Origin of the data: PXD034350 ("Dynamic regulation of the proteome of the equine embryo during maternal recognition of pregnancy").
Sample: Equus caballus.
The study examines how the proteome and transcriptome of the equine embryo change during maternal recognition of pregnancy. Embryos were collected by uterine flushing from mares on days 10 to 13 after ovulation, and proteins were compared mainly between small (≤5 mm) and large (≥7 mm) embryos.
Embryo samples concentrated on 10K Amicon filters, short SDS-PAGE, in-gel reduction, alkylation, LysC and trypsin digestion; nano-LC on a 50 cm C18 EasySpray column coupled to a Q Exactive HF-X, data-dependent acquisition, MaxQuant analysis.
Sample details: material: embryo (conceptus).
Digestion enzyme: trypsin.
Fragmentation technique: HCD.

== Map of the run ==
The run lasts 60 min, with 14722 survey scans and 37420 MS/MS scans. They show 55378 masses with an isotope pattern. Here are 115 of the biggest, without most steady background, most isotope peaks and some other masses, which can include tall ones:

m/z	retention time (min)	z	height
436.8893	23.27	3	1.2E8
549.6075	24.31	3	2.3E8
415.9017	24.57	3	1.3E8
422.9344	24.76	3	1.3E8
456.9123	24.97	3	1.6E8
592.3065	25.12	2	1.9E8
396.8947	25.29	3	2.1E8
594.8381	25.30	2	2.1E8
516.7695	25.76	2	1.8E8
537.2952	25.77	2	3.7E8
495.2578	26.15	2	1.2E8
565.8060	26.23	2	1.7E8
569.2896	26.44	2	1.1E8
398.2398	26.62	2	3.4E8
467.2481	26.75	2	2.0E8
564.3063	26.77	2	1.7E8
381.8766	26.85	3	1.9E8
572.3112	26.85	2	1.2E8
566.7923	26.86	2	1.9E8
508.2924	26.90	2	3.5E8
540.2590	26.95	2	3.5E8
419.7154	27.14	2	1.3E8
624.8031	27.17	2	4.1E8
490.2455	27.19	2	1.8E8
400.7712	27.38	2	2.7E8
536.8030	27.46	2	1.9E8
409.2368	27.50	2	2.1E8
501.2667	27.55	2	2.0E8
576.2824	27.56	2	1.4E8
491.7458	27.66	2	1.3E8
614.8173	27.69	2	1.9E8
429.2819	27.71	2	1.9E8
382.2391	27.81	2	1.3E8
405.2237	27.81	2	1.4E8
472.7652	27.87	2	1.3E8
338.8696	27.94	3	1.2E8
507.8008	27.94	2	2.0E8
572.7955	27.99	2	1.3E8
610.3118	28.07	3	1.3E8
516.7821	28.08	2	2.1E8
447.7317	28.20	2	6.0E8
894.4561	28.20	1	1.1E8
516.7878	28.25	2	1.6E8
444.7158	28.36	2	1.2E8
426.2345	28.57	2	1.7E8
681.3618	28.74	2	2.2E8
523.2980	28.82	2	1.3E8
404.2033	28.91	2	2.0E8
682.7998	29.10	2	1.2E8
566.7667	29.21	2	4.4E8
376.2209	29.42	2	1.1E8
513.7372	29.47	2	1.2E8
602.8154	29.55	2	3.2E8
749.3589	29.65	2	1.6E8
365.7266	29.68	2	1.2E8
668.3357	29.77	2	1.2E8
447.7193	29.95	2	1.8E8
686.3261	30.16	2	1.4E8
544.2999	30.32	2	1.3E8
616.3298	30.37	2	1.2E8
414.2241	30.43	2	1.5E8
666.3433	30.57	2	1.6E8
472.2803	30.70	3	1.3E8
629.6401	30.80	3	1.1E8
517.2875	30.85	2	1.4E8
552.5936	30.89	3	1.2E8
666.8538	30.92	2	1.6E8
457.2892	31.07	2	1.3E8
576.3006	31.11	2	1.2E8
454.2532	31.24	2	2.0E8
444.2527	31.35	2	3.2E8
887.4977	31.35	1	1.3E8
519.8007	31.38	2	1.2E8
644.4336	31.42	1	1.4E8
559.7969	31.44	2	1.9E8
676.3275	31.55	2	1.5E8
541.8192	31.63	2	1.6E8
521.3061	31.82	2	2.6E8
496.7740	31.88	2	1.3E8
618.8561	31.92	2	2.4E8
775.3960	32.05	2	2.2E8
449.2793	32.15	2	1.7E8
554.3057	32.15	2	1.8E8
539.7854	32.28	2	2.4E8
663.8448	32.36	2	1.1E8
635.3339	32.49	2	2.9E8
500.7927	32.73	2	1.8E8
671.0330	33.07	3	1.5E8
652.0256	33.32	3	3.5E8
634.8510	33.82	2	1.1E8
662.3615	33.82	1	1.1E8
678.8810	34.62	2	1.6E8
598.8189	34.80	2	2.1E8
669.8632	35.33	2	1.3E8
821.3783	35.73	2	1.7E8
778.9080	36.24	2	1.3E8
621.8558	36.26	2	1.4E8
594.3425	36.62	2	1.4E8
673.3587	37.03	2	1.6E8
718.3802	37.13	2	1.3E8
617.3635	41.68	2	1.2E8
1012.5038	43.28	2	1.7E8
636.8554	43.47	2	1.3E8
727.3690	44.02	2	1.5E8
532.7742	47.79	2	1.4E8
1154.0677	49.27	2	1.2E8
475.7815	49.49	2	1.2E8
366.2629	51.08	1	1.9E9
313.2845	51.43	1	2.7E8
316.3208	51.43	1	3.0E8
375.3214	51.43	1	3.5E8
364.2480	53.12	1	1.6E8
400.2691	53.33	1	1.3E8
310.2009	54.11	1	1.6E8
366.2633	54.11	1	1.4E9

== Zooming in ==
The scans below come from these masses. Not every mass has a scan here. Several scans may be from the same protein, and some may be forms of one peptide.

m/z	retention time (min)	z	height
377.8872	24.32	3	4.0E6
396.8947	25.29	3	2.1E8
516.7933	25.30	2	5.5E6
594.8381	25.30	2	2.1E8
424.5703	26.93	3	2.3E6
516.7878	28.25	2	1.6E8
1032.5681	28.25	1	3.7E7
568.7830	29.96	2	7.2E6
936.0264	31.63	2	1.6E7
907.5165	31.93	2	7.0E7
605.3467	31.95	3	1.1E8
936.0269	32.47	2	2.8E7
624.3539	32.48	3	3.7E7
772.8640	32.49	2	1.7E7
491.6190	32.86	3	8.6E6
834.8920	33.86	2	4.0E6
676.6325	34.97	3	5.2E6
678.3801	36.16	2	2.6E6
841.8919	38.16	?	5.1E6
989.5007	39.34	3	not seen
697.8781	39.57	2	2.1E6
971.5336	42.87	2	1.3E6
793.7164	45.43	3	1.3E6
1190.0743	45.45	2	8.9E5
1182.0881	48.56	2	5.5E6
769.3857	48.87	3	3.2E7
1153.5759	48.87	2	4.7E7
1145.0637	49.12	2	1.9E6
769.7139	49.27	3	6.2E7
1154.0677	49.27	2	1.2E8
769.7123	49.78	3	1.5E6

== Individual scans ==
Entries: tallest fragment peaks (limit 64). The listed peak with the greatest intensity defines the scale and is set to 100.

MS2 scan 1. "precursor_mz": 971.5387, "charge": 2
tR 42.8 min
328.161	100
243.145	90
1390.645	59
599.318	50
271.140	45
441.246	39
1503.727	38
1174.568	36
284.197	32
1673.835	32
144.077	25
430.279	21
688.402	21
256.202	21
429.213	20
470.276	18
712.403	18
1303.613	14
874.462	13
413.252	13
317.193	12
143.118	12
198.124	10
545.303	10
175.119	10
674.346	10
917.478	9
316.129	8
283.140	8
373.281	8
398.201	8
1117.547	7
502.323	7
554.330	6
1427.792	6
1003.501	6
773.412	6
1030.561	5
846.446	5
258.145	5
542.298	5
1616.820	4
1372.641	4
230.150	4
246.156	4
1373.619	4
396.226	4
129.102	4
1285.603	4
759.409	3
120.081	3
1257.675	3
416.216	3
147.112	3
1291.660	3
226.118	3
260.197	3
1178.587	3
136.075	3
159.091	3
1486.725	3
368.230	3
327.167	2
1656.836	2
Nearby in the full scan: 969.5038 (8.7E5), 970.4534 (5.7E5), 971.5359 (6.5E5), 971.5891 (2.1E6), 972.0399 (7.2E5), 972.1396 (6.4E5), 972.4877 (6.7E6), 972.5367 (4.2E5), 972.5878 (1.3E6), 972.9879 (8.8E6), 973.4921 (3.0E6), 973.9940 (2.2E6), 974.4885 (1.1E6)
Fragment assignments:
175.119 y1 +R
759.409 y8
846.446 y9 +S
917.478 y10 +A
1030.561 y11 +I
1257.675 y13 +NL
1427.792 y15 +GL
258.145 b2 +[Carbamidomethyl]-SL
416.216 b4 +SA
327.167 b3-H2O
398.201 b4-H2O
230.150 a2
Suggested sequence: [Carbamidomethyl]-SLSAVGLNLIASGGTANALR, tentative, 40% / other, tentative, 60%

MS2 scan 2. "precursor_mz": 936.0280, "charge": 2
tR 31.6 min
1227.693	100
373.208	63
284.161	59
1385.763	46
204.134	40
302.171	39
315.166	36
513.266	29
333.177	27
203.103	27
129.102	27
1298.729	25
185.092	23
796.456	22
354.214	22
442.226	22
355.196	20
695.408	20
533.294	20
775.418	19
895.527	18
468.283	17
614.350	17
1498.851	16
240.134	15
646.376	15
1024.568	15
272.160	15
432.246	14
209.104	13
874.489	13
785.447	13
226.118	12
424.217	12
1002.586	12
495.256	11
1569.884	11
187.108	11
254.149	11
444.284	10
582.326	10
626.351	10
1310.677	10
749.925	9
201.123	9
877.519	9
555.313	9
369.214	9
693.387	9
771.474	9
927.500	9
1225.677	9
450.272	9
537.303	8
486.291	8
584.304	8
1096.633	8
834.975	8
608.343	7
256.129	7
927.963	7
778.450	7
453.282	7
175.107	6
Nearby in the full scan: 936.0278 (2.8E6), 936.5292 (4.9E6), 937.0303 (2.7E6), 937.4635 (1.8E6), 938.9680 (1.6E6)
Fragment assignments:
333.177 y2 +E[Carbamidomethyl]K
432.246 y3 +V
533.294 y4 +T
646.376 y5 +L
775.418 y6 +E
874.489 y7 +V
1002.586 y8 +K
1227.693 y10 +PQ
614.350 y10++
1298.729 y11 +A
1385.763 y12 +S
693.387 y12++
1498.851 y13 +L
749.925 y13++
1569.884 y14 +A
785.447 y14++
834.975 y15++ +V
203.103 b2 +TT
302.171 b3 +V
373.208 b4 +A
486.291 b5 +L
1096.633 b11
1225.677 b12 +E
129.102 y1-H2O
315.166 y2-H2O
185.092 b2-H2O
284.161 b3-H2O
355.196 b4-H2O
468.283 b5-H2O
555.313 b6-H2O
626.351 b7-H2O
175.107 a2
201.123 int TV
226.118 int PQ
254.149 int TVA-H2O
256.129 int SAP
272.160 int TVA
354.214 int PQK
369.214 int LSAP
453.282 int PQKV
582.326 int PQKVE
695.408 int PQKVEL
Suggested sequence: TTVALSAPQKVELTVE[Carbamidomethyl]K, tentative, 60% / TTVALSAPQKVELTVEK[Carbamidomethyl], speculative, 10% / other, speculative, 30%
Same sequence; the site is what is uncertain.

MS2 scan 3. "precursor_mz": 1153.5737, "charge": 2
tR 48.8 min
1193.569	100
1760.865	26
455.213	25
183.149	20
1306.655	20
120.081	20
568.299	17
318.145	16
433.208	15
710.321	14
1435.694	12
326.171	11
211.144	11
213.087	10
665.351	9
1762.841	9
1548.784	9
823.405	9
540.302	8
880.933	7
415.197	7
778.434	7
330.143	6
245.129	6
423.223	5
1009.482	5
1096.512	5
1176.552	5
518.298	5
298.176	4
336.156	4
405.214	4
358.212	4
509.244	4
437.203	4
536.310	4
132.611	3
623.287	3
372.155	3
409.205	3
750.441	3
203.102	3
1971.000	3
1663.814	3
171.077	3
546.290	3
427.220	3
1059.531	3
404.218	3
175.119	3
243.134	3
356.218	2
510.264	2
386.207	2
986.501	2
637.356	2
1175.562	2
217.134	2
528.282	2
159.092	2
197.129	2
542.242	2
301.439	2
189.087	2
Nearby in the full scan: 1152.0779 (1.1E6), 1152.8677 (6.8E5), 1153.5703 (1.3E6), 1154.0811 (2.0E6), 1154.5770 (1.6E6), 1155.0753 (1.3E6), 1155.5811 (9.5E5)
Fragment assignments:
175.119 y1 +R
509.244 y4 +GNY
623.287 y5 +N
710.321 y6 +S
823.405 y7 +L
1009.482 y8 +W
1096.512 y9 +S
1193.569 y10 +P
1306.655 y11 +L
1435.694 y12 +E
1548.784 y13 +L
1663.814 y14 +D
1760.865 y15 +P
880.933 y15++
1971.000 y17 +PL
1059.531 y18++ +F
189.087 b2 +ST
336.156 b3 +F
433.208 b4 +P
546.290 b5 +L
1175.562 y10-H2O
1176.552 y10-NH3
171.077 b2-H2O
318.145 b3-H2O
415.197 b4-H2O
528.282 b5-H2O
405.214 a4
518.298 a5
183.149 int PL-CO
211.144 int PL
213.087 int PD
217.134 int FP-CO
243.134 int LE
245.129 int FP
298.176 int LPS
326.171 int LPD
356.218 int LEL
358.212 int FPL
423.223 int PLPD
427.220 int ELPS
455.213 int PDLE
536.310 int PLPDL
568.299 int PDLEL
665.351 int PLPDLE
120.081 immonium F
159.092 immonium W
Suggested sequence: STFPLPDLELPSWLSNGNYR, firm, 99%

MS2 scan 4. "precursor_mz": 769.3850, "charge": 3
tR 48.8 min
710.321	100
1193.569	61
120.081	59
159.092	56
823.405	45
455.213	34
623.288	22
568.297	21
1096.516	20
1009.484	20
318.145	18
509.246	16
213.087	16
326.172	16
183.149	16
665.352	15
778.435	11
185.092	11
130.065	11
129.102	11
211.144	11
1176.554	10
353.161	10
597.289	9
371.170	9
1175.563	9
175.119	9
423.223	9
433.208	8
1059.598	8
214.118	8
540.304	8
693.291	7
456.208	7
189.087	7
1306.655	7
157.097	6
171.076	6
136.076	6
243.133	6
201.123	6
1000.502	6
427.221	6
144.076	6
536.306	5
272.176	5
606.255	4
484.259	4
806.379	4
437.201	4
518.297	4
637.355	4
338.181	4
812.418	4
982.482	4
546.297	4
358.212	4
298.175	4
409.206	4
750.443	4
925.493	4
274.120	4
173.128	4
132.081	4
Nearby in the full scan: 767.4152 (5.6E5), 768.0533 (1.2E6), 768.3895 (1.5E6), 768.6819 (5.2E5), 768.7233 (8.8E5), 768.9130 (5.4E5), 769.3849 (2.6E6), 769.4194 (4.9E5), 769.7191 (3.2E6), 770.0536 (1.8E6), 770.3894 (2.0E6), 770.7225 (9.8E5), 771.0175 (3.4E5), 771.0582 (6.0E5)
Same neutral mass as scan 3, at another charge and at about the same time. Recurring here: that scan's y4, y5, y6, y7, y8, y9, y10 and y11.
Fragment assignments:
175.119 y1 +R
338.181 y2 +Y
509.246 y4 +GN
623.288 y5 +N
710.321 y6 +S
823.405 y7 +L
1009.484 y8 +W
1096.516 y9 +S
1193.569 y10 +P
597.289 y10++
1306.655 y11 +L
189.087 b2 +ST
433.208 b4 +FP
546.297 b5 +L
1000.502 b9
693.291 y6-NH3
806.379 y7-NH3
1175.563 y10-H2O
171.076 b2-H2O
318.145 b3-H2O
982.482 b9-H2O
518.297 a5
157.097 int PS-CO
173.128 int LS-CO
183.149 int PL-CO
185.092 int PS
201.123 int LS
211.144 int PL
213.087 int PD
243.133 int LE
274.120 int SW
298.175 int LPS
326.172 int LPD
353.161 int PSW-H2O
358.212 int FPL
371.170 int PSW
423.223 int PLPD
427.221 int ELPS
455.213 int PDLE
484.259 int LPSW
536.306 int PLPDL
568.297 int PDLEL
665.352 int PLPDLE
120.081 immonium F
136.076 immonium Y
159.092 immonium W
Suggested sequence: STFPLPDLELPSWLSNGNYR, firm, 99%

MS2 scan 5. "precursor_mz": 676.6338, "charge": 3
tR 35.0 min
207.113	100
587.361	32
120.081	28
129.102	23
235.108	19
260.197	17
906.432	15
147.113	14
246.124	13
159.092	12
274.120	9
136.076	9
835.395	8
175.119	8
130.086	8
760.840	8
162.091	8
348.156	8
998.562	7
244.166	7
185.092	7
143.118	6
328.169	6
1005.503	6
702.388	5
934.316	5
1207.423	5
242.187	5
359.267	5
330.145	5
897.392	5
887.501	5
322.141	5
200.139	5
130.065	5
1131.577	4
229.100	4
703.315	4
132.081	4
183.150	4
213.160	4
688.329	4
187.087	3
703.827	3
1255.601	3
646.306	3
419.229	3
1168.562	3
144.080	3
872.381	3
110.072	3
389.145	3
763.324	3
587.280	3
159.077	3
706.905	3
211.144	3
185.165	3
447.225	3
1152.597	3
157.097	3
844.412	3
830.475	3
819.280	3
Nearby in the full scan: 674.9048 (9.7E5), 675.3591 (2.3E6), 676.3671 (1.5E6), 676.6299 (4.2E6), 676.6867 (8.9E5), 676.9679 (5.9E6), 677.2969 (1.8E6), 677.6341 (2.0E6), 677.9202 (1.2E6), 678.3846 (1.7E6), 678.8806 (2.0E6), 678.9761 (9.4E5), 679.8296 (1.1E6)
Fragment assignments:
147.113 y1 +K
260.197 y2 +L
359.267 y3 +V
587.361 y5 +PM
702.388 y6 +D
830.475 y7 +K
887.501 y8 +G
1131.577 y10 +DE
646.306 y11++ +C[Carbamidomethyl]
760.840 y13++ +DN
897.392 y15++ +SW
235.108 b2 +SF
322.141 b3 +S
129.102 y1-H2O
130.086 y1-NH3
242.187 y2-H2O
207.113 a2
185.165 int VL-CO
213.160 int VL
229.100 int PM
246.124 int SW-CO
274.120 int SW
328.169 int PMV
389.145 int SWD
120.081 immonium F
159.092 immonium W
Suggested sequence: SFSWDNC[Carbamidomethyl]DEGKDPMVLK, firm, 99%

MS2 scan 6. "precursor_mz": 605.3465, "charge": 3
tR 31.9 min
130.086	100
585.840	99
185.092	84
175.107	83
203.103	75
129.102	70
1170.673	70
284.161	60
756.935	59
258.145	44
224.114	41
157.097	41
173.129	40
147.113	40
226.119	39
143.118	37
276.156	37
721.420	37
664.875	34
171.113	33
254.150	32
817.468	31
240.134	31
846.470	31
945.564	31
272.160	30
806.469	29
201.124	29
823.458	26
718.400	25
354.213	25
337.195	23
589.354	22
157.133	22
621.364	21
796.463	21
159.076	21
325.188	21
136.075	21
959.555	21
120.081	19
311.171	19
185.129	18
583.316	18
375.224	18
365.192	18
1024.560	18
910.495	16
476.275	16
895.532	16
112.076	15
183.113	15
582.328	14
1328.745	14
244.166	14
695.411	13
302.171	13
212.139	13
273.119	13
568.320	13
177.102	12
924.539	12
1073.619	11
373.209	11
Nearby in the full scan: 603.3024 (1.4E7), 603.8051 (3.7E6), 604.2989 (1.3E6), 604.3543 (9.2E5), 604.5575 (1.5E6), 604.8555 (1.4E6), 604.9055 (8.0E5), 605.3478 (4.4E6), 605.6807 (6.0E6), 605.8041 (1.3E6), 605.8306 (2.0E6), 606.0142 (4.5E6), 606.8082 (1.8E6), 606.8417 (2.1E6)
Fragment assignments:
147.113 y1 +K
276.156 y2 +E
375.224 y3 +V
476.275 y4 +T
589.354 y5 +L
718.400 y6 +E
817.468 y7 +V
945.564 y8 +K
1073.619 y9 +Q
1170.673 y10 +P
585.840 y10++
621.364 y11++ +A
1328.745 y12 +S
664.875 y12++
721.420 y13++ +L
756.935 y14++ +A
806.469 y15++ +V
203.103 b2 +TT
302.171 b3 +V
373.209 b4 +A
129.102 y1-H2O
130.086 y1-NH3
258.145 y2-H2O
185.092 b2-H2O
284.161 b3-H2O
175.107 a2
143.118 int VA-CO
157.133 int AL-CO
159.076 int SA
171.113 int VA
173.129 int TV-CO
183.113 int TV-H2O
185.129 int AL
201.124 int TV
226.119 int PQ
254.150 int TVA-H2O
272.160 int TVA
354.213 int PQK
582.328 int PQKVE
695.411 int PQKVEL
Suggested sequence: TTVALSAPQKVELTVEK, firm, 99%

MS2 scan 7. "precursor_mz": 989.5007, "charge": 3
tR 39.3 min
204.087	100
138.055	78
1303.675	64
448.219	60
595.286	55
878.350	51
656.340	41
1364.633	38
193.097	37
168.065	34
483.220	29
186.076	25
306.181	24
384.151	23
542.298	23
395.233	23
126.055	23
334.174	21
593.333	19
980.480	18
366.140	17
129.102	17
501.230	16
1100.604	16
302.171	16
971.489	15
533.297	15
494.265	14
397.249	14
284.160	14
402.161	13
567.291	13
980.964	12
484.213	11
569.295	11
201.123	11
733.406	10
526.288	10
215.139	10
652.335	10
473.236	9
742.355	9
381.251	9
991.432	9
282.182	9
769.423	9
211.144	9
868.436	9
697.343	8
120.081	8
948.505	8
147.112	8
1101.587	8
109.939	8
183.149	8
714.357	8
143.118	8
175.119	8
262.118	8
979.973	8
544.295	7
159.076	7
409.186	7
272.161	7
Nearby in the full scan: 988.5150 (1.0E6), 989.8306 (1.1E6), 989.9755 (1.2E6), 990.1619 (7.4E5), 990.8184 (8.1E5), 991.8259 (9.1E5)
Fragment assignments: no assignments
Suggested sequence: none found

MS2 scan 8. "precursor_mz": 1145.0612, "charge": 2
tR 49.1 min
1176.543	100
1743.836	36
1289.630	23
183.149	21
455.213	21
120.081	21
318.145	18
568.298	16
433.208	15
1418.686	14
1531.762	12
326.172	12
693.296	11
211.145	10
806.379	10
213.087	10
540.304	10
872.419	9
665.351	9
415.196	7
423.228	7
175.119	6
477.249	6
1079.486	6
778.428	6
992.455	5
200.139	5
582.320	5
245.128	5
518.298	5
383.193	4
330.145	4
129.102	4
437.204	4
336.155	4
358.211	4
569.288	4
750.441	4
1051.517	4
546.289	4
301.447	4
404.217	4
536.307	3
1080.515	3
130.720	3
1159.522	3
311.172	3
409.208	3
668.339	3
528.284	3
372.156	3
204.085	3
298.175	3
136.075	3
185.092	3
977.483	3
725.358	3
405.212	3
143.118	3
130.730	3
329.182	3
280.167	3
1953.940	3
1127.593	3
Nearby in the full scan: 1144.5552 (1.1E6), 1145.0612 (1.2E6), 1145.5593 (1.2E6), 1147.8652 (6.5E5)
Fragment assignments:
175.119 y1 +R
693.296 y6
806.379 y7 +L
992.455 y8 +W
1079.486 y9 +S
1176.543 y10 +P
1289.630 y11 +L
1418.686 y12 +E
1531.762 y13 +L
1743.836 y15 +PD
872.419 y15++
977.483 y17++ +PL
336.155 b3 +STF
433.208 b4 +P
546.289 b5 +L
1159.522 y10-NH3
318.145 b3-H2O
415.196 b4-H2O
528.284 b5-H2O
405.212 a4
518.298 a5
183.149 int PL-CO
185.092 int PS
211.145 int PL
213.087 int PD
245.128 int FP
280.167 int LPS-H2O
298.175 int LPS
326.172 int LPD
358.211 int FPL
455.213 int PDLE
536.307 int PLPDL
568.298 int PDLEL
665.351 int PLPDLE
120.081 immonium F
136.075 immonium Y
Suggested sequence: STFPLPDLELPSWLSN[Ammonia-loss]GNYR, speculative, 35% / STFPLPDLELPSWLSNGN[Ammonia-loss]YR, speculative, 35% / other, speculative, 30%
Same sequence; the site is what is uncertain.

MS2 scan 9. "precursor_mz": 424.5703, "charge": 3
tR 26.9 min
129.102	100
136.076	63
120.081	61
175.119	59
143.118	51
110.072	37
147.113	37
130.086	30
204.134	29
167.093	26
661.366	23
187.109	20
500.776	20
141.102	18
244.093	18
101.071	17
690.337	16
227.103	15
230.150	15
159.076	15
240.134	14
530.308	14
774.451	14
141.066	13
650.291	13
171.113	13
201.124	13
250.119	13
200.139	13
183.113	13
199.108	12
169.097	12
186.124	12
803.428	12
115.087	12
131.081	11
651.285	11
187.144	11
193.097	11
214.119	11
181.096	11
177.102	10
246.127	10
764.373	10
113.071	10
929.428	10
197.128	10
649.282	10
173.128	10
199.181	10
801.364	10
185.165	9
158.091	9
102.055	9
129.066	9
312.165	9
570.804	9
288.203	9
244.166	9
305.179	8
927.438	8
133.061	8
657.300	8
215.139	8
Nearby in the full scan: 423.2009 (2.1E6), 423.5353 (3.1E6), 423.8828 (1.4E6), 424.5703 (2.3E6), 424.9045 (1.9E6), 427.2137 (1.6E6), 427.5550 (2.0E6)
Fragment assignments:
147.113 y1 +K
661.366 y6
774.451 y7 +L
500.776 y9++ +PE
171.113 b2 +LG
129.102 y1-H2O
130.086 y1-NH3
570.804 y11-H2O++
143.118 a2
244.166 a3
102.055 immonium E
Suggested sequence: LGTPELSAAERK, good, 90%

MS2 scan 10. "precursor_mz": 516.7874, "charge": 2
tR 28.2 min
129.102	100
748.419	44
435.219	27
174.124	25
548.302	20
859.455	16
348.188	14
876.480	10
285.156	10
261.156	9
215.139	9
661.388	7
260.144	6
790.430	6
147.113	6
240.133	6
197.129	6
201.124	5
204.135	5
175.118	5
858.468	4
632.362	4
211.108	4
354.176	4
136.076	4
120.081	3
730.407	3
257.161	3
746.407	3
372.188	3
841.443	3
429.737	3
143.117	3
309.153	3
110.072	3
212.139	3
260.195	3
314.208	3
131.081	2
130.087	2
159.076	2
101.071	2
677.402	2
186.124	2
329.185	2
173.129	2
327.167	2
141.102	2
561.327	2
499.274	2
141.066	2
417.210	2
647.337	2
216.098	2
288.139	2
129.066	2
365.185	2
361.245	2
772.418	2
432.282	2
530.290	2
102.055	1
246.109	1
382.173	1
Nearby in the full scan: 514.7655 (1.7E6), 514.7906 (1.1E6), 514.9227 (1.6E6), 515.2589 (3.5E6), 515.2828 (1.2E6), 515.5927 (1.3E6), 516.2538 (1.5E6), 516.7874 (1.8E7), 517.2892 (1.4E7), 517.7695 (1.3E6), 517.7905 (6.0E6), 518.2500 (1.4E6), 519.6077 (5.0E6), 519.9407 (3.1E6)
Fragment assignments:
147.113 y1 +K
204.135 y2 +G
261.156 y3 +G
348.188 y4 +S
435.219 y5 +S
548.302 y6 +L
661.388 y7 +I
748.419 y8 +S
876.480 y9 +Q
285.156 b2 +[Carbamidomethyl]-VQ
372.188 b3 +S
772.418 b7
130.087 y1-NH3
186.124 y2-H2O
417.210 y5-H2O
530.290 y6-H2O
730.407 y8-H2O
858.468 y9-H2O
859.455 y9-NH3
429.737 y9-H2O++
354.176 b3-H2O
129.102 a1
257.161 a2
173.129 int SI-CO
201.124 int SI
216.098 int QS
314.208 int SIL
329.185 int QSI
101.071 immonium Q
Suggested sequence: [Carbamidomethyl]-VQSILSSGGK, good, 85% / other, speculative, 15%

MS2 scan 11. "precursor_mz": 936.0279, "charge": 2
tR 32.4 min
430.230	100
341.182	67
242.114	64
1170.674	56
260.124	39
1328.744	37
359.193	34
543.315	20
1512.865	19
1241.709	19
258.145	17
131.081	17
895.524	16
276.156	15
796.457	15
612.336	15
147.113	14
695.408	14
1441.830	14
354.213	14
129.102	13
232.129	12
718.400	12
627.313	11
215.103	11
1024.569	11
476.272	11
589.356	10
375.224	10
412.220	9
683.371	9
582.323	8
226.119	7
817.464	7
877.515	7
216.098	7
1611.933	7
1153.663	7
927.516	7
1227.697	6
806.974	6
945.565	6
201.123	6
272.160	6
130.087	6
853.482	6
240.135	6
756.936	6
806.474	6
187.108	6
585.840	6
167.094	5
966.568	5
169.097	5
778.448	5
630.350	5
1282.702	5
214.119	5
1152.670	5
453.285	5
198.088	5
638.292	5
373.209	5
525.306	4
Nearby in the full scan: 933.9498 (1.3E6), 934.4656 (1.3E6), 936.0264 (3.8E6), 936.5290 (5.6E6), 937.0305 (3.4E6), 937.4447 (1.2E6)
Relative to scan 6, this peptide measures about 57.02 Da heavier. The peaks in common include scan 6's y6, y7, y8, y10, y10++, y12, y14++ and y15++. Moved by the same mass: that scan's b2 to 260.124, b3 to 359.193, b4 to 430.230.
Fragment assignments:
147.113 y1 +K
276.156 y2 +E
375.224 y3 +V
476.272 y4 +T
589.356 y5 +L
718.400 y6 +E
817.464 y7 +V
945.565 y8 +K
1170.674 y10 +PQ
585.840 y10++
1241.709 y11 +A
1328.744 y12 +S
1441.830 y13 +L
1512.865 y14 +A
756.936 y14++
1611.933 y15 +V
806.474 y15++
260.124 b2 +[Carbamidomethyl]-TT
359.193 b3 +V
430.230 b4 +A
543.315 b5 +L
630.350 b6 +S
1153.663 b11
1282.702 b12 +E
129.102 y1-H2O
130.087 y1-NH3
258.145 y2-H2O
1152.670 y10-H2O
242.114 b2-H2O
341.182 b3-H2O
412.220 b4-H2O
525.306 b5-H2O
612.336 b6-H2O
683.371 b7-H2O
131.081 a1
232.129 a2
927.516 precursor-NH3++
169.097 int AP
201.123 int TV
226.119 int PQ
272.160 int TVA
354.213 int PQK
453.285 int PQKV
582.323 int PQKVE
695.408 int PQKVEL
806.974 y15++ 13C
Suggested sequence: [Carbamidomethyl]-TTVALSAPQKVELTVEK, fair, 65% / other, speculative, 35%

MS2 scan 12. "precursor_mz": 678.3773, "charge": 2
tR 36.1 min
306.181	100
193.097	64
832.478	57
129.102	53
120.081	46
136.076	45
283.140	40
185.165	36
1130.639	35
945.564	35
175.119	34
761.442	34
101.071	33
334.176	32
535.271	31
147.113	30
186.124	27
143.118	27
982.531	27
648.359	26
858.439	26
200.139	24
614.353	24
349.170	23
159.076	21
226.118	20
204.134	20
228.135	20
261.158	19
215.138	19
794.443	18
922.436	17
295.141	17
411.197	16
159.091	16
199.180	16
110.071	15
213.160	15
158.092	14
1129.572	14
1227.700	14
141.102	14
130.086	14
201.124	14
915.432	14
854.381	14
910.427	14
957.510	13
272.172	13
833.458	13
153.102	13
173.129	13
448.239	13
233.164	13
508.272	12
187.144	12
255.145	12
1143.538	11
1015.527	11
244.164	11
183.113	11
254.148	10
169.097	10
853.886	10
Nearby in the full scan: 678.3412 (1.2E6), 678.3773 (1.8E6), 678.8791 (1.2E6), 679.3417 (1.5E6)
Fragment assignments:
147.113 y1 +K
349.170 y3 +SD
448.239 y4 +V
535.271 y5 +S
648.359 y6 +L
761.442 y7 +L
832.478 y8 +A
945.564 y9 +L
1130.639 y11 +GQ
1227.700 y12 +P
614.353 y12++
226.118 b2 +[Carbamidomethyl]-AP
283.140 b3 +G
411.197 b4 +Q
129.102 y1-H2O
130.086 y1-NH3
101.071 a1
255.145 a3
Suggested sequence: [Carbamidomethyl]-APGQLALLSVSDK, good, 85% / other, speculative, 15%

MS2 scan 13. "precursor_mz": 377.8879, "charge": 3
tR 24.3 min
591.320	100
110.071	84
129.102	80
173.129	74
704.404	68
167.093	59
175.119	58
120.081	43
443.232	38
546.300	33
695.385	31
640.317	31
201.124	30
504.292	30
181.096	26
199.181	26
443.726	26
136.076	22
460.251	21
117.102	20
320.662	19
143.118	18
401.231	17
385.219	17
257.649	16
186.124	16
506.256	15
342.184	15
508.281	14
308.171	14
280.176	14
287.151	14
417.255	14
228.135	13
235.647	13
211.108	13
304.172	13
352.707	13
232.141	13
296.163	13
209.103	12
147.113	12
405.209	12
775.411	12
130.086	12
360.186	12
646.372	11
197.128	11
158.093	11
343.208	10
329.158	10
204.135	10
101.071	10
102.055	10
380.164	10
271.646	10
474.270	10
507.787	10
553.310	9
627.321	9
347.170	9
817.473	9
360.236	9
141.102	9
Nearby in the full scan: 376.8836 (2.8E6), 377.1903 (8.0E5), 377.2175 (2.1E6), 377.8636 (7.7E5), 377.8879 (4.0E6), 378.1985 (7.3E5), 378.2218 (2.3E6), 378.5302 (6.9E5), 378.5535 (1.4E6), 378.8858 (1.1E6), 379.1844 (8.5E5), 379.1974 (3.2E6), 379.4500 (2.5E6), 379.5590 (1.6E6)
Fragment assignments:
175.119 y1 +R
360.236 y3 +GK
417.255 y4 +G
504.292 y5 +S
591.320 y6 +S
296.163 y6++
704.404 y7 +L
352.707 y7++
228.135 b2 +VQ
158.093 y1-NH3
343.208 y3-NH3
507.787 y10-H2O++
508.281 y10-NH3++
211.108 b2-NH3
101.071 immonium Q
Suggested sequence: VQSILSSGGKR, firm, 99%

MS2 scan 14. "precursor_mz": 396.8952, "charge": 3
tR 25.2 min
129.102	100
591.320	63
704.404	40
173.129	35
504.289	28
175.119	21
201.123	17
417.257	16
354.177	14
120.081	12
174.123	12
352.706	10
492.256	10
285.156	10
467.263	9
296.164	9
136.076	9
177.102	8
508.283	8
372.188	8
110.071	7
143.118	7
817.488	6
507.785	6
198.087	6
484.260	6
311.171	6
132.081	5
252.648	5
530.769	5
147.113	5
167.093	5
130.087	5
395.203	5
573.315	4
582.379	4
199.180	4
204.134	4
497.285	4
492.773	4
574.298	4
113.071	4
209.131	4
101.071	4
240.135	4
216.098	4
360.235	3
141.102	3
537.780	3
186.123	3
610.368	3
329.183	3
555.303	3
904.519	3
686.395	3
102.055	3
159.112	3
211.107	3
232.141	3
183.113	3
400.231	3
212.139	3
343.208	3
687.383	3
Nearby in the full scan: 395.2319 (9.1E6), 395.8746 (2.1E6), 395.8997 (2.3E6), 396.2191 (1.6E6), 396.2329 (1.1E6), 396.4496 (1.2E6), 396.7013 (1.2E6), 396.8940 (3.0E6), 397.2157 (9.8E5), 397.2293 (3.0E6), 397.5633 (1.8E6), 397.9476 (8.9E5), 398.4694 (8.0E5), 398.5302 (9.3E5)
Against scan 13, this peptide measures about 57.02 Da heavier. The peaks in common include scan 13's y1, y3, y4, y5, y6, y6++, y7 and y7++. Moved by the same mass: that scan's b2 to 285.156.
Fragment assignments:
175.119 y1 +R
360.235 y3 +GK
417.257 y4 +G
209.131 y4++
504.289 y5 +S
252.648 y5++
591.320 y6 +S
296.164 y6++
704.404 y7 +L
352.706 y7++
817.488 y8 +I
904.519 y9 +S
285.156 b2 +[Carbamidomethyl]-VQ
372.188 b3 +S
507.785 b10++
343.208 y3-NH3
400.231 y4-NH3
573.315 y6-H2O
574.298 y6-NH3
686.395 y7-H2O
687.383 y7-NH3
508.283 y10-NH3++
354.177 b3-H2O
467.263 b4-H2O
129.102 a1
173.129 int SI-CO
183.113 int SI-H2O
186.123 int GK
198.087 int QS-H2O
201.123 int SI
216.098 int QS
311.171 int QSI-H2O
329.183 int QSI
101.071 immonium Q
Suggested sequence: [Carbamidomethyl]-VQSILSSGGKR, fair, 75% / other, speculative, 25%

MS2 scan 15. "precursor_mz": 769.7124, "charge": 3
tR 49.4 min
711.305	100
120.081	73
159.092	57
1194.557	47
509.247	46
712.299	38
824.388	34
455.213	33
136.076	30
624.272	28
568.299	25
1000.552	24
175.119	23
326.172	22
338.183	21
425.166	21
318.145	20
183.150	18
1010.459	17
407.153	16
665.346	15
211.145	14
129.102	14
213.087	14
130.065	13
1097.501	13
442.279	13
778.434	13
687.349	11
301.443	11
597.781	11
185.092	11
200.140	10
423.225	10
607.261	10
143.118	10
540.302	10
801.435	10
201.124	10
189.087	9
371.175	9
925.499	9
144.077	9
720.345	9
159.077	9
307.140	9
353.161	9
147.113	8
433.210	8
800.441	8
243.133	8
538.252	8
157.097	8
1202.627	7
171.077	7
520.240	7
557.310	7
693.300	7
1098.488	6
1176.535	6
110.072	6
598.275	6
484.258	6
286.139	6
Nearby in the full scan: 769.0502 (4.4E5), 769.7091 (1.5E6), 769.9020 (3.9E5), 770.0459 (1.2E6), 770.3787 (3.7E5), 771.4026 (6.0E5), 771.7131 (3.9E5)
Relative to scan 4, the neutral mass is about 0.98 Da heavier. The peaks in common include that scan's b2, b4, y1, y2 and y4. Moved by the same mass: that scan's y5 to 624.272, y6 to 711.305, y7 to 824.388, y8 to 1010.459, y9 to 1097.501.
Fragment assignments:
175.119 y1 +R
338.183 y2 +Y
509.247 y4 +GN
624.272 y5 +N[Deamidated]
711.305 y6 +S
824.388 y7 +L
1010.459 y8 +W
1097.501 y9 +S
1194.557 y10 +P
597.781 y10++
189.087 b2 +ST
433.210 b4 +FP
693.300 y6-H2O
1176.535 y10-H2O
171.077 b2-H2O
318.145 b3-H2O
157.097 int PS-CO
183.150 int PL-CO
185.092 int PS
201.124 int LS
211.145 int PL
213.087 int PD
243.133 int LE
326.172 int LPD
423.225 int PLPD
455.213 int PDLE
484.258 int LPSW
568.299 int PDLEL
665.346 int PLPDLE
120.081 immonium F
136.076 immonium Y
159.092 immonium W
Suggested sequence: STFPLPDLELPSWLSN[Deamidated]GNYR, firm, 99%

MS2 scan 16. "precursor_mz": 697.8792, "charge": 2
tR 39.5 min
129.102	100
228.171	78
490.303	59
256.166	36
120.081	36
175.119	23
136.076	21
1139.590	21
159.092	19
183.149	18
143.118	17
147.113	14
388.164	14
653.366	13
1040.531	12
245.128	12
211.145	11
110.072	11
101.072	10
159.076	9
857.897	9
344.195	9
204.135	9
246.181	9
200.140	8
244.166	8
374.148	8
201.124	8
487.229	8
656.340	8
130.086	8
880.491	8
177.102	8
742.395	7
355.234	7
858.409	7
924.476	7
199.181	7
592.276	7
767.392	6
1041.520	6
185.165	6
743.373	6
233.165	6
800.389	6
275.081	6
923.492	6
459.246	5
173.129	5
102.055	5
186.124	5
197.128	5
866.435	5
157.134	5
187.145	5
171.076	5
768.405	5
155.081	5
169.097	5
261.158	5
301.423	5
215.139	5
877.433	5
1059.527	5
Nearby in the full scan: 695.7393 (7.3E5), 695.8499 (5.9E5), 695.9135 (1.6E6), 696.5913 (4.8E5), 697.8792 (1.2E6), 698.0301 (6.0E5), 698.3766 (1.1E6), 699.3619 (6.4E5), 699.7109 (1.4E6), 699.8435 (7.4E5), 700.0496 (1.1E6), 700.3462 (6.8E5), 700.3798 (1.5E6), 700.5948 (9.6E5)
Fragment assignments:
147.113 y1 +K
246.181 y2 +V
490.303 y4 +PF
653.366 y5 +Y
880.491 y7 +NL
1040.531 y8 +C[Carbamidomethyl]
1139.590 y9 +V
256.166 b2 +[Carbamidomethyl]-VV
355.234 b3 +V
742.395 b6 +C[Carbamidomethyl]NL
130.086 y1-NH3
129.102 a1
228.171 a2
245.128 int PF
275.081 int C[Carbamidomethyl]N
344.195 int PFV
374.148 int VC[Carbamidomethyl]N
388.164 int C[Carbamidomethyl]NL
120.081 immonium F
136.076 immonium Y
Suggested sequence: [Carbamidomethyl]-VVVC[Carbamidomethyl]NLYPFVK, fair, 65% / other, speculative, 35%

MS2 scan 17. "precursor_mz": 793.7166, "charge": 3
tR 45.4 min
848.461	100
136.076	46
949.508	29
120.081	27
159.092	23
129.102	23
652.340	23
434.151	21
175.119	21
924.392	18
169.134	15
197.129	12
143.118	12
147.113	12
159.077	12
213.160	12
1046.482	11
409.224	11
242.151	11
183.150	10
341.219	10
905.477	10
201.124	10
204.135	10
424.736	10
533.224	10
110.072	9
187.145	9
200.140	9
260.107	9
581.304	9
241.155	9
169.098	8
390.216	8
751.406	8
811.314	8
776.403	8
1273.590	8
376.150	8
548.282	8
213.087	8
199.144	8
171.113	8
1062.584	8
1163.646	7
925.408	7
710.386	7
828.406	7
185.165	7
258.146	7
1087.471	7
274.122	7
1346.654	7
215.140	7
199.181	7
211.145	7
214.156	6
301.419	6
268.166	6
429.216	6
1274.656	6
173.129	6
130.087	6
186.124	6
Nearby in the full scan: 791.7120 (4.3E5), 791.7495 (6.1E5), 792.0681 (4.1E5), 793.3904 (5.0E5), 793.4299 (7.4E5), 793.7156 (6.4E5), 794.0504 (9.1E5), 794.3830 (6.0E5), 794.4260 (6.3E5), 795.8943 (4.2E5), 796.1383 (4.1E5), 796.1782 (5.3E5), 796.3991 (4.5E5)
Fragment assignments:
175.119 y1 +R
409.224 y3 +YA
581.304 y5 +TA
652.340 y6 +A
751.406 y7 +V
848.461 y8 +P
424.736 y8++
949.508 y9 +T
1062.584 y10 +L
1163.646 y11 +T
434.151 b3 +[Carbamyl]-VC[Carbamidomethyl]M
533.224 b4 +V
811.314 b6 +YD
924.392 b7 +L
1087.471 b8 +Y
1274.656 y12-H2O
776.403 y14-NH3++
143.118 int VA-CO
169.134 int PV-CO
171.113 int VA
187.145 int TL-CO
197.129 int PV
215.140 int TL
268.166 int PVA
136.076 immonium Y
Suggested sequence: [Carbamyl]-VC[Carbamidomethyl]MVYDLYETLTPVATAYAR, fair, 70% / other, speculative, 30%

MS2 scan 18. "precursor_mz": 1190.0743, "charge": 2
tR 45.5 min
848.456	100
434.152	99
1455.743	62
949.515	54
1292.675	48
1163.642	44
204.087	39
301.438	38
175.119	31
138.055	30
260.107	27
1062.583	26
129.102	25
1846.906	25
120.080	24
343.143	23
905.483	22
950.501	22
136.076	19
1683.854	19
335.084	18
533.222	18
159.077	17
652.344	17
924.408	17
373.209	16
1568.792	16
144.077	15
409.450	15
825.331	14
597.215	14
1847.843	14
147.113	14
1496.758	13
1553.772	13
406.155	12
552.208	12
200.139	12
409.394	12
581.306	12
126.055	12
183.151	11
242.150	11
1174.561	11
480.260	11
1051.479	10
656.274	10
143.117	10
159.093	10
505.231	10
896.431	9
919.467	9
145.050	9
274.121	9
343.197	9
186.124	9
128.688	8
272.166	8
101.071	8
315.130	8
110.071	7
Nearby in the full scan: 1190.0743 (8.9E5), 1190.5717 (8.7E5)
Fragment assignments:
175.119 y1 +R
480.260 y4 +AYA
581.306 y5 +T
652.344 y6 +A
848.456 y8 +PV
949.515 y9 +T
1062.583 y10 +L
1163.642 y11 +T
1292.675 y12 +E
1455.743 y13 +Y
1683.854 y15 +DL
1846.906 y16 +Y
434.152 b3 +[Carbamyl]-VC[Carbamidomethyl]M
533.222 b4 +V
924.408 b7 +YDL
406.155 a3
343.197 int VATA
136.076 immonium Y
Suggested sequence: [Carbamyl]-VC[Carbamidomethyl]MVYDLYETLTPVATAYAR, speculative, 30% / other, fair, 70%

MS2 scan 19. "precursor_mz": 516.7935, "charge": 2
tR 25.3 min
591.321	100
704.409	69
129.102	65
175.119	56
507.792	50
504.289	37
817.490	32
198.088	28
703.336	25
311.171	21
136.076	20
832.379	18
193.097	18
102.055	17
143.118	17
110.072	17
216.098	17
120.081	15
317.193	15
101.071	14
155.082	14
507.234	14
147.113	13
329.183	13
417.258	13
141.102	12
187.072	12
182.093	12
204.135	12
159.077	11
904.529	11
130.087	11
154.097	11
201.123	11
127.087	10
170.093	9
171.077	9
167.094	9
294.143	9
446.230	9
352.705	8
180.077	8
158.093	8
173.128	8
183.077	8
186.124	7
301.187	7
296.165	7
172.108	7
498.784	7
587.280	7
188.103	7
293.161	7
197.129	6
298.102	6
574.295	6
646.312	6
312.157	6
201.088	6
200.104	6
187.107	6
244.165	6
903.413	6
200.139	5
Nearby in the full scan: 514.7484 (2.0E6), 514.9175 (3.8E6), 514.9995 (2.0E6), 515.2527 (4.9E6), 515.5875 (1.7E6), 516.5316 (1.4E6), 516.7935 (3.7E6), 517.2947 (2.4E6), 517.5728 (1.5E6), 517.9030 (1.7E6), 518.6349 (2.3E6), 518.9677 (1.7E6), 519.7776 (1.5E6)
Against scan 13, the neutral mass is about 99.07 Da lighter. Recurring here: that scan's y1, y4, y5, y6, y6++, y7 and y7++.
Fragment assignments:
175.119 y1 +R
417.258 y4 +GGK
504.289 y5 +S
591.321 y6 +S
296.165 y6++
704.409 y7 +L
352.705 y7++
817.490 y8 +I
904.529 y9 +S
216.098 b2 +QS
329.183 b3 +I
158.093 y1-NH3
574.295 y6-NH3
198.088 b2-H2O
311.171 b3-H2O
312.157 b3-NH3
101.071 a1
188.103 a2
301.187 a3
507.792 precursor-H2O++
173.128 int SI-CO
186.124 int GK
201.123 int SI
Suggested sequence: QSILSSGGKR, firm, 99%

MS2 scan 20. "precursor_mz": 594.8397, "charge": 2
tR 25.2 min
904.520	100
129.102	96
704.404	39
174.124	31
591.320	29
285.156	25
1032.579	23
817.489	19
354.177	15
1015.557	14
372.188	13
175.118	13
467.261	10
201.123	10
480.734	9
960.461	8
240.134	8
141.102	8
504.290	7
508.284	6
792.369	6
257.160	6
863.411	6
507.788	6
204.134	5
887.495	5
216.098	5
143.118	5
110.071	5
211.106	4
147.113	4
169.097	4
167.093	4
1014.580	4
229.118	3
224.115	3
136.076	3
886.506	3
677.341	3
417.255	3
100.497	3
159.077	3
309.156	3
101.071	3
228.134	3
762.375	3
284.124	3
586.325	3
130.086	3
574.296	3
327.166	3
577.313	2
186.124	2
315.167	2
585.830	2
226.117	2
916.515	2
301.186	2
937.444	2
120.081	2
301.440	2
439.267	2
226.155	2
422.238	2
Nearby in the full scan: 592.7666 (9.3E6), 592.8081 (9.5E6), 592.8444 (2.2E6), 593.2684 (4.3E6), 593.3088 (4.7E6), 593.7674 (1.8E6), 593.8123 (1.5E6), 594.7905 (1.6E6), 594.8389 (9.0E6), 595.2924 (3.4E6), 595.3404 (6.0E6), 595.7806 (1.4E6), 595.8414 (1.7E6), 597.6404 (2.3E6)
Compared with scan 13, the neutral mass is about 57.02 Da heavier. Shared peaks include that scan's y1, y4, y5, y6 and y7. Shifted by that mass: that scan's b2 to 285.156.
Fragment assignments:
175.118 y1 +R
417.255 y4 +GGK
504.290 y5 +S
591.320 y6 +S
704.404 y7 +L
817.489 y8 +I
904.520 y9 +S
1032.579 y10 +Q
285.156 b2 +[Carbamidomethyl]-VQ
372.188 b3 +S
574.296 y6-NH3
886.506 y9-H2O
887.495 y9-NH3
1015.557 y10-NH3
508.284 y10-NH3++
354.177 b3-H2O
467.261 b4-H2O
129.102 a1
257.160 a2
585.830 precursor-H2O++
586.325 precursor-NH3++
186.124 int GK
201.123 int SI
216.098 int QS
101.071 immonium Q
Suggested sequence: [Carbamidomethyl]-VQSILSSGGKR, good, 85% / other, speculative, 15%

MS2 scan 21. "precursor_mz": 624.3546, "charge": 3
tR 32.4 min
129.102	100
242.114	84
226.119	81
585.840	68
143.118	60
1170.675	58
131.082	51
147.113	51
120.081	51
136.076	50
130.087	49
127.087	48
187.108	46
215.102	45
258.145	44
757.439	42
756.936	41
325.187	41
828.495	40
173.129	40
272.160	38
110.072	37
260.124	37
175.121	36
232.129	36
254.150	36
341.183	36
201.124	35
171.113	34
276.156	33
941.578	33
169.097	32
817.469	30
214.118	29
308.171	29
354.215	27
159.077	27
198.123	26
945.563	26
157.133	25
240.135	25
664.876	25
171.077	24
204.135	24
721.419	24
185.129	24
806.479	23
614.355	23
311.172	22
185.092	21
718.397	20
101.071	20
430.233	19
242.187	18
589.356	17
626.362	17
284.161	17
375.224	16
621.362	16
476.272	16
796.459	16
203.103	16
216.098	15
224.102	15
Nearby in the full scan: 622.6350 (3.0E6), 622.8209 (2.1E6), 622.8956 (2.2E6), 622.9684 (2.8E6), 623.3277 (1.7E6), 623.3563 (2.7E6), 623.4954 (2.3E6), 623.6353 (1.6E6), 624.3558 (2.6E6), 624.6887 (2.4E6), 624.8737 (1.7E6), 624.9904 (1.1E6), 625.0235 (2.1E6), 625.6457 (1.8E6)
Against scan 6, this peptide measures about 57.02 Da heavier. Recurring here: scan 6's y7, y8, y10, y10++, y11++, y12++, y13++ and y14++. Shifted by that mass: that scan's b2 to 260.124, b4 to 430.233.
Fragment assignments:
147.113 y1 +K
276.156 y2 +E
375.224 y3 +V
476.272 y4 +T
589.356 y5 +L
718.397 y6 +E
817.469 y7 +V
945.563 y8 +K
1170.675 y10 +PQ
585.840 y10++
621.362 y11++ +A
664.876 y12++ +S
721.419 y13++ +L
756.936 y14++ +A
159.077 b1 +[Carbamidomethyl]-T
260.124 b2 +T
430.233 b4 +VA
129.102 y1-H2O
130.087 y1-NH3
258.145 y2-H2O
242.114 b2-H2O
341.183 b3-H2O
131.082 a1
232.129 a2
254.150 int TVA-H2O
272.160 int TVA
354.215 int PQK
101.071 immonium Q
757.439 y14++ 13C
Suggested sequence: [Carbamidomethyl]-TTVALSAPQKVELTVEK, good, 90%

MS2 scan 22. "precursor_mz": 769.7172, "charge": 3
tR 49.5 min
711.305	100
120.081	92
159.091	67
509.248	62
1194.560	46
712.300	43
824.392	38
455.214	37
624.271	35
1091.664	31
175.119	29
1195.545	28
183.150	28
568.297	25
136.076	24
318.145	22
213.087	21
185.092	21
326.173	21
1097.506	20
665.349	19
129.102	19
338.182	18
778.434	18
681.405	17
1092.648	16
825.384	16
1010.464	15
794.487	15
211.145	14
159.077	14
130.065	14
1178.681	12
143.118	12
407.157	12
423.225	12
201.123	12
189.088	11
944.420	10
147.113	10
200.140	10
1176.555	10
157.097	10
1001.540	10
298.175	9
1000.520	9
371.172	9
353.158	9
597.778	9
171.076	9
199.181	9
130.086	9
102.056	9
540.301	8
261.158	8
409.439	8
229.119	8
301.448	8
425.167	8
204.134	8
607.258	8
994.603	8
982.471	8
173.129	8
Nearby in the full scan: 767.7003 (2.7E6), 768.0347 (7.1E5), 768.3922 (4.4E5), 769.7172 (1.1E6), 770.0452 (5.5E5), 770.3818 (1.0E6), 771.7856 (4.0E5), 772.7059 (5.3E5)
The same precursor as scan 15 and at about the same time. The peaks in common include scan 15's y4, y5, y6, y7, y8, y9, y10 and y10++.
Fragment assignments:
175.119 y1 +R
338.182 y2 +Y
509.248 y4 +GN
624.271 y5 +N[Deamidated]
711.305 y6 +S
824.392 y7 +L
1010.464 y8 +W
1097.506 y9 +S
1194.560 y10 +P
597.778 y10++
189.088 b2 +ST
607.258 y5-NH3
1176.555 y10-H2O
171.076 b2-H2O
318.145 b3-H2O
157.097 int PS-CO
173.129 int LS-CO
183.150 int PL-CO
185.092 int PS
201.123 int LS
211.145 int PL
213.087 int PD
229.119 int DL
298.175 int LPS
326.173 int LPD
371.172 int PSW
423.225 int PLPD
455.214 int PDLE
568.297 int PDLEL
665.349 int PLPDLE
102.056 immonium E
120.081 immonium F
136.076 immonium Y
159.091 immonium W
Suggested sequence: STFPLPDLELPSWLSN[Deamidated]GNYR, firm, 99%

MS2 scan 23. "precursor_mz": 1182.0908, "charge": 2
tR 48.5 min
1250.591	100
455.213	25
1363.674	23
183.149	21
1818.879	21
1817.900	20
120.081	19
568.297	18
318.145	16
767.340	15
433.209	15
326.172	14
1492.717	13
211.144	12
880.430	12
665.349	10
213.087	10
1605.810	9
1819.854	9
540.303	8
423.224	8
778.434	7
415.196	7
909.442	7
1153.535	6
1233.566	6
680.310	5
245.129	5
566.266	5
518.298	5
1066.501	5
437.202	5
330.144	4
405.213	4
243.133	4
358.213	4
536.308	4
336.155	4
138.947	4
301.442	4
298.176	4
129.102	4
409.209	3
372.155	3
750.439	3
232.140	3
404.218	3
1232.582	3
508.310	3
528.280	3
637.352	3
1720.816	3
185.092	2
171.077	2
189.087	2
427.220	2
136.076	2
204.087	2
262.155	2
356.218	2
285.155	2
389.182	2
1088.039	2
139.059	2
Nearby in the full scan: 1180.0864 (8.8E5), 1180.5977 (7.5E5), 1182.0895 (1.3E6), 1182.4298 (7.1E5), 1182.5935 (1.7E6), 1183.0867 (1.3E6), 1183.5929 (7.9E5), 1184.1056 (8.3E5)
Fragment assignments: no assignments
Suggested sequence: none found

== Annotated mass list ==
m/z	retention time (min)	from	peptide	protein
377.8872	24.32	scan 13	VQSILSSGGKR	GM2A
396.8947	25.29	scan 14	[Carbamidomethyl]-VQSILSSGGKR (uncertain)	GM2A, if the peptide is right
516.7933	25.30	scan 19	QSILSSGGKR	GM2A
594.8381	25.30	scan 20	[Carbamidomethyl]-VQSILSSGGKR	GM2A
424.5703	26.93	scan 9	LGTPELSAAERK	ACACA
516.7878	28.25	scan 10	[Carbamidomethyl]-VQSILSSGGK	GM2A
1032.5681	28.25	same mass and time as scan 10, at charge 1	[Carbamidomethyl]-VQSILSSGGK	GM2A
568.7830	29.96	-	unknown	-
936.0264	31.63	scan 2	TTVALSAPQKVELTVE[Carbamidomethyl]K (uncertain)	GM2A, if the peptide is right
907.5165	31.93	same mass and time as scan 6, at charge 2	TTVALSAPQKVELTVEK	GM2A
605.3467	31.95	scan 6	TTVALSAPQKVELTVEK	GM2A
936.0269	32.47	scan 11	[Carbamidomethyl]-TTVALSAPQKVELTVEK (uncertain)	GM2A, if the peptide is right
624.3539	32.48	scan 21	[Carbamidomethyl]-TTVALSAPQKVELTVEK	GM2A
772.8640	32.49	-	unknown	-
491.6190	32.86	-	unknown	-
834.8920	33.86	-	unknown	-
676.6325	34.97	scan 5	SFSWDNC[Carbamidomethyl]DEGKDPMVLK	GM2A
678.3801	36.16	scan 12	[Carbamidomethyl]-APGQLALLSVSDK	ATIC
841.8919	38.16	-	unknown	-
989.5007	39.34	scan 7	unknown	-
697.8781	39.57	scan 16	[Carbamidomethyl]-VVVC[Carbamidomethyl]NLYPFVK (uncertain)	ATIC, if the peptide is right
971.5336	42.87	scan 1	[Carbamidomethyl]-SLSAVGLNLIASGGTANALR (only a guess)	ATIC, if the peptide is right
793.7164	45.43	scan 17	[Carbamyl]-VC[Carbamidomethyl]MVYDLYETLTPVATAYAR (uncertain)	ATIC, if the peptide is right
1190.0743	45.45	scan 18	[Carbamyl]-VC[Carbamidomethyl]MVYDLYETLTPVATAYAR (only a guess)	ATIC, if the peptide is right
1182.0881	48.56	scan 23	unknown	-
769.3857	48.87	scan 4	STFPLPDLELPSWLSNGNYR	GM2A
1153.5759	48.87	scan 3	STFPLPDLELPSWLSNGNYR	GM2A
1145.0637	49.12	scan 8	STFPLPDLELPSWLSN[Ammonia-loss]GNYR (only a guess)	GM2A, if the peptide is right
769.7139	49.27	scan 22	STFPLPDLELPSWLSN[Deamidated]GNYR	GM2A
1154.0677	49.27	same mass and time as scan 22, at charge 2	STFPLPDLELPSWLSN[Deamidated]GNYR	GM2A
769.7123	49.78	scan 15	STFPLPDLELPSWLSN[Deamidated]GNYR	GM2A

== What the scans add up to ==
- Scans 3, 4, 5, 6, 10, 13, 15, 19, 20, 21 and 22: 6 peptides of GM2 activator protein (GM2A, Q3S4D6). These scans cover residues 33-49, 72-88 and 150-180 of its 193 residues. Scans 2, 8, 11 and 14 may belong here too.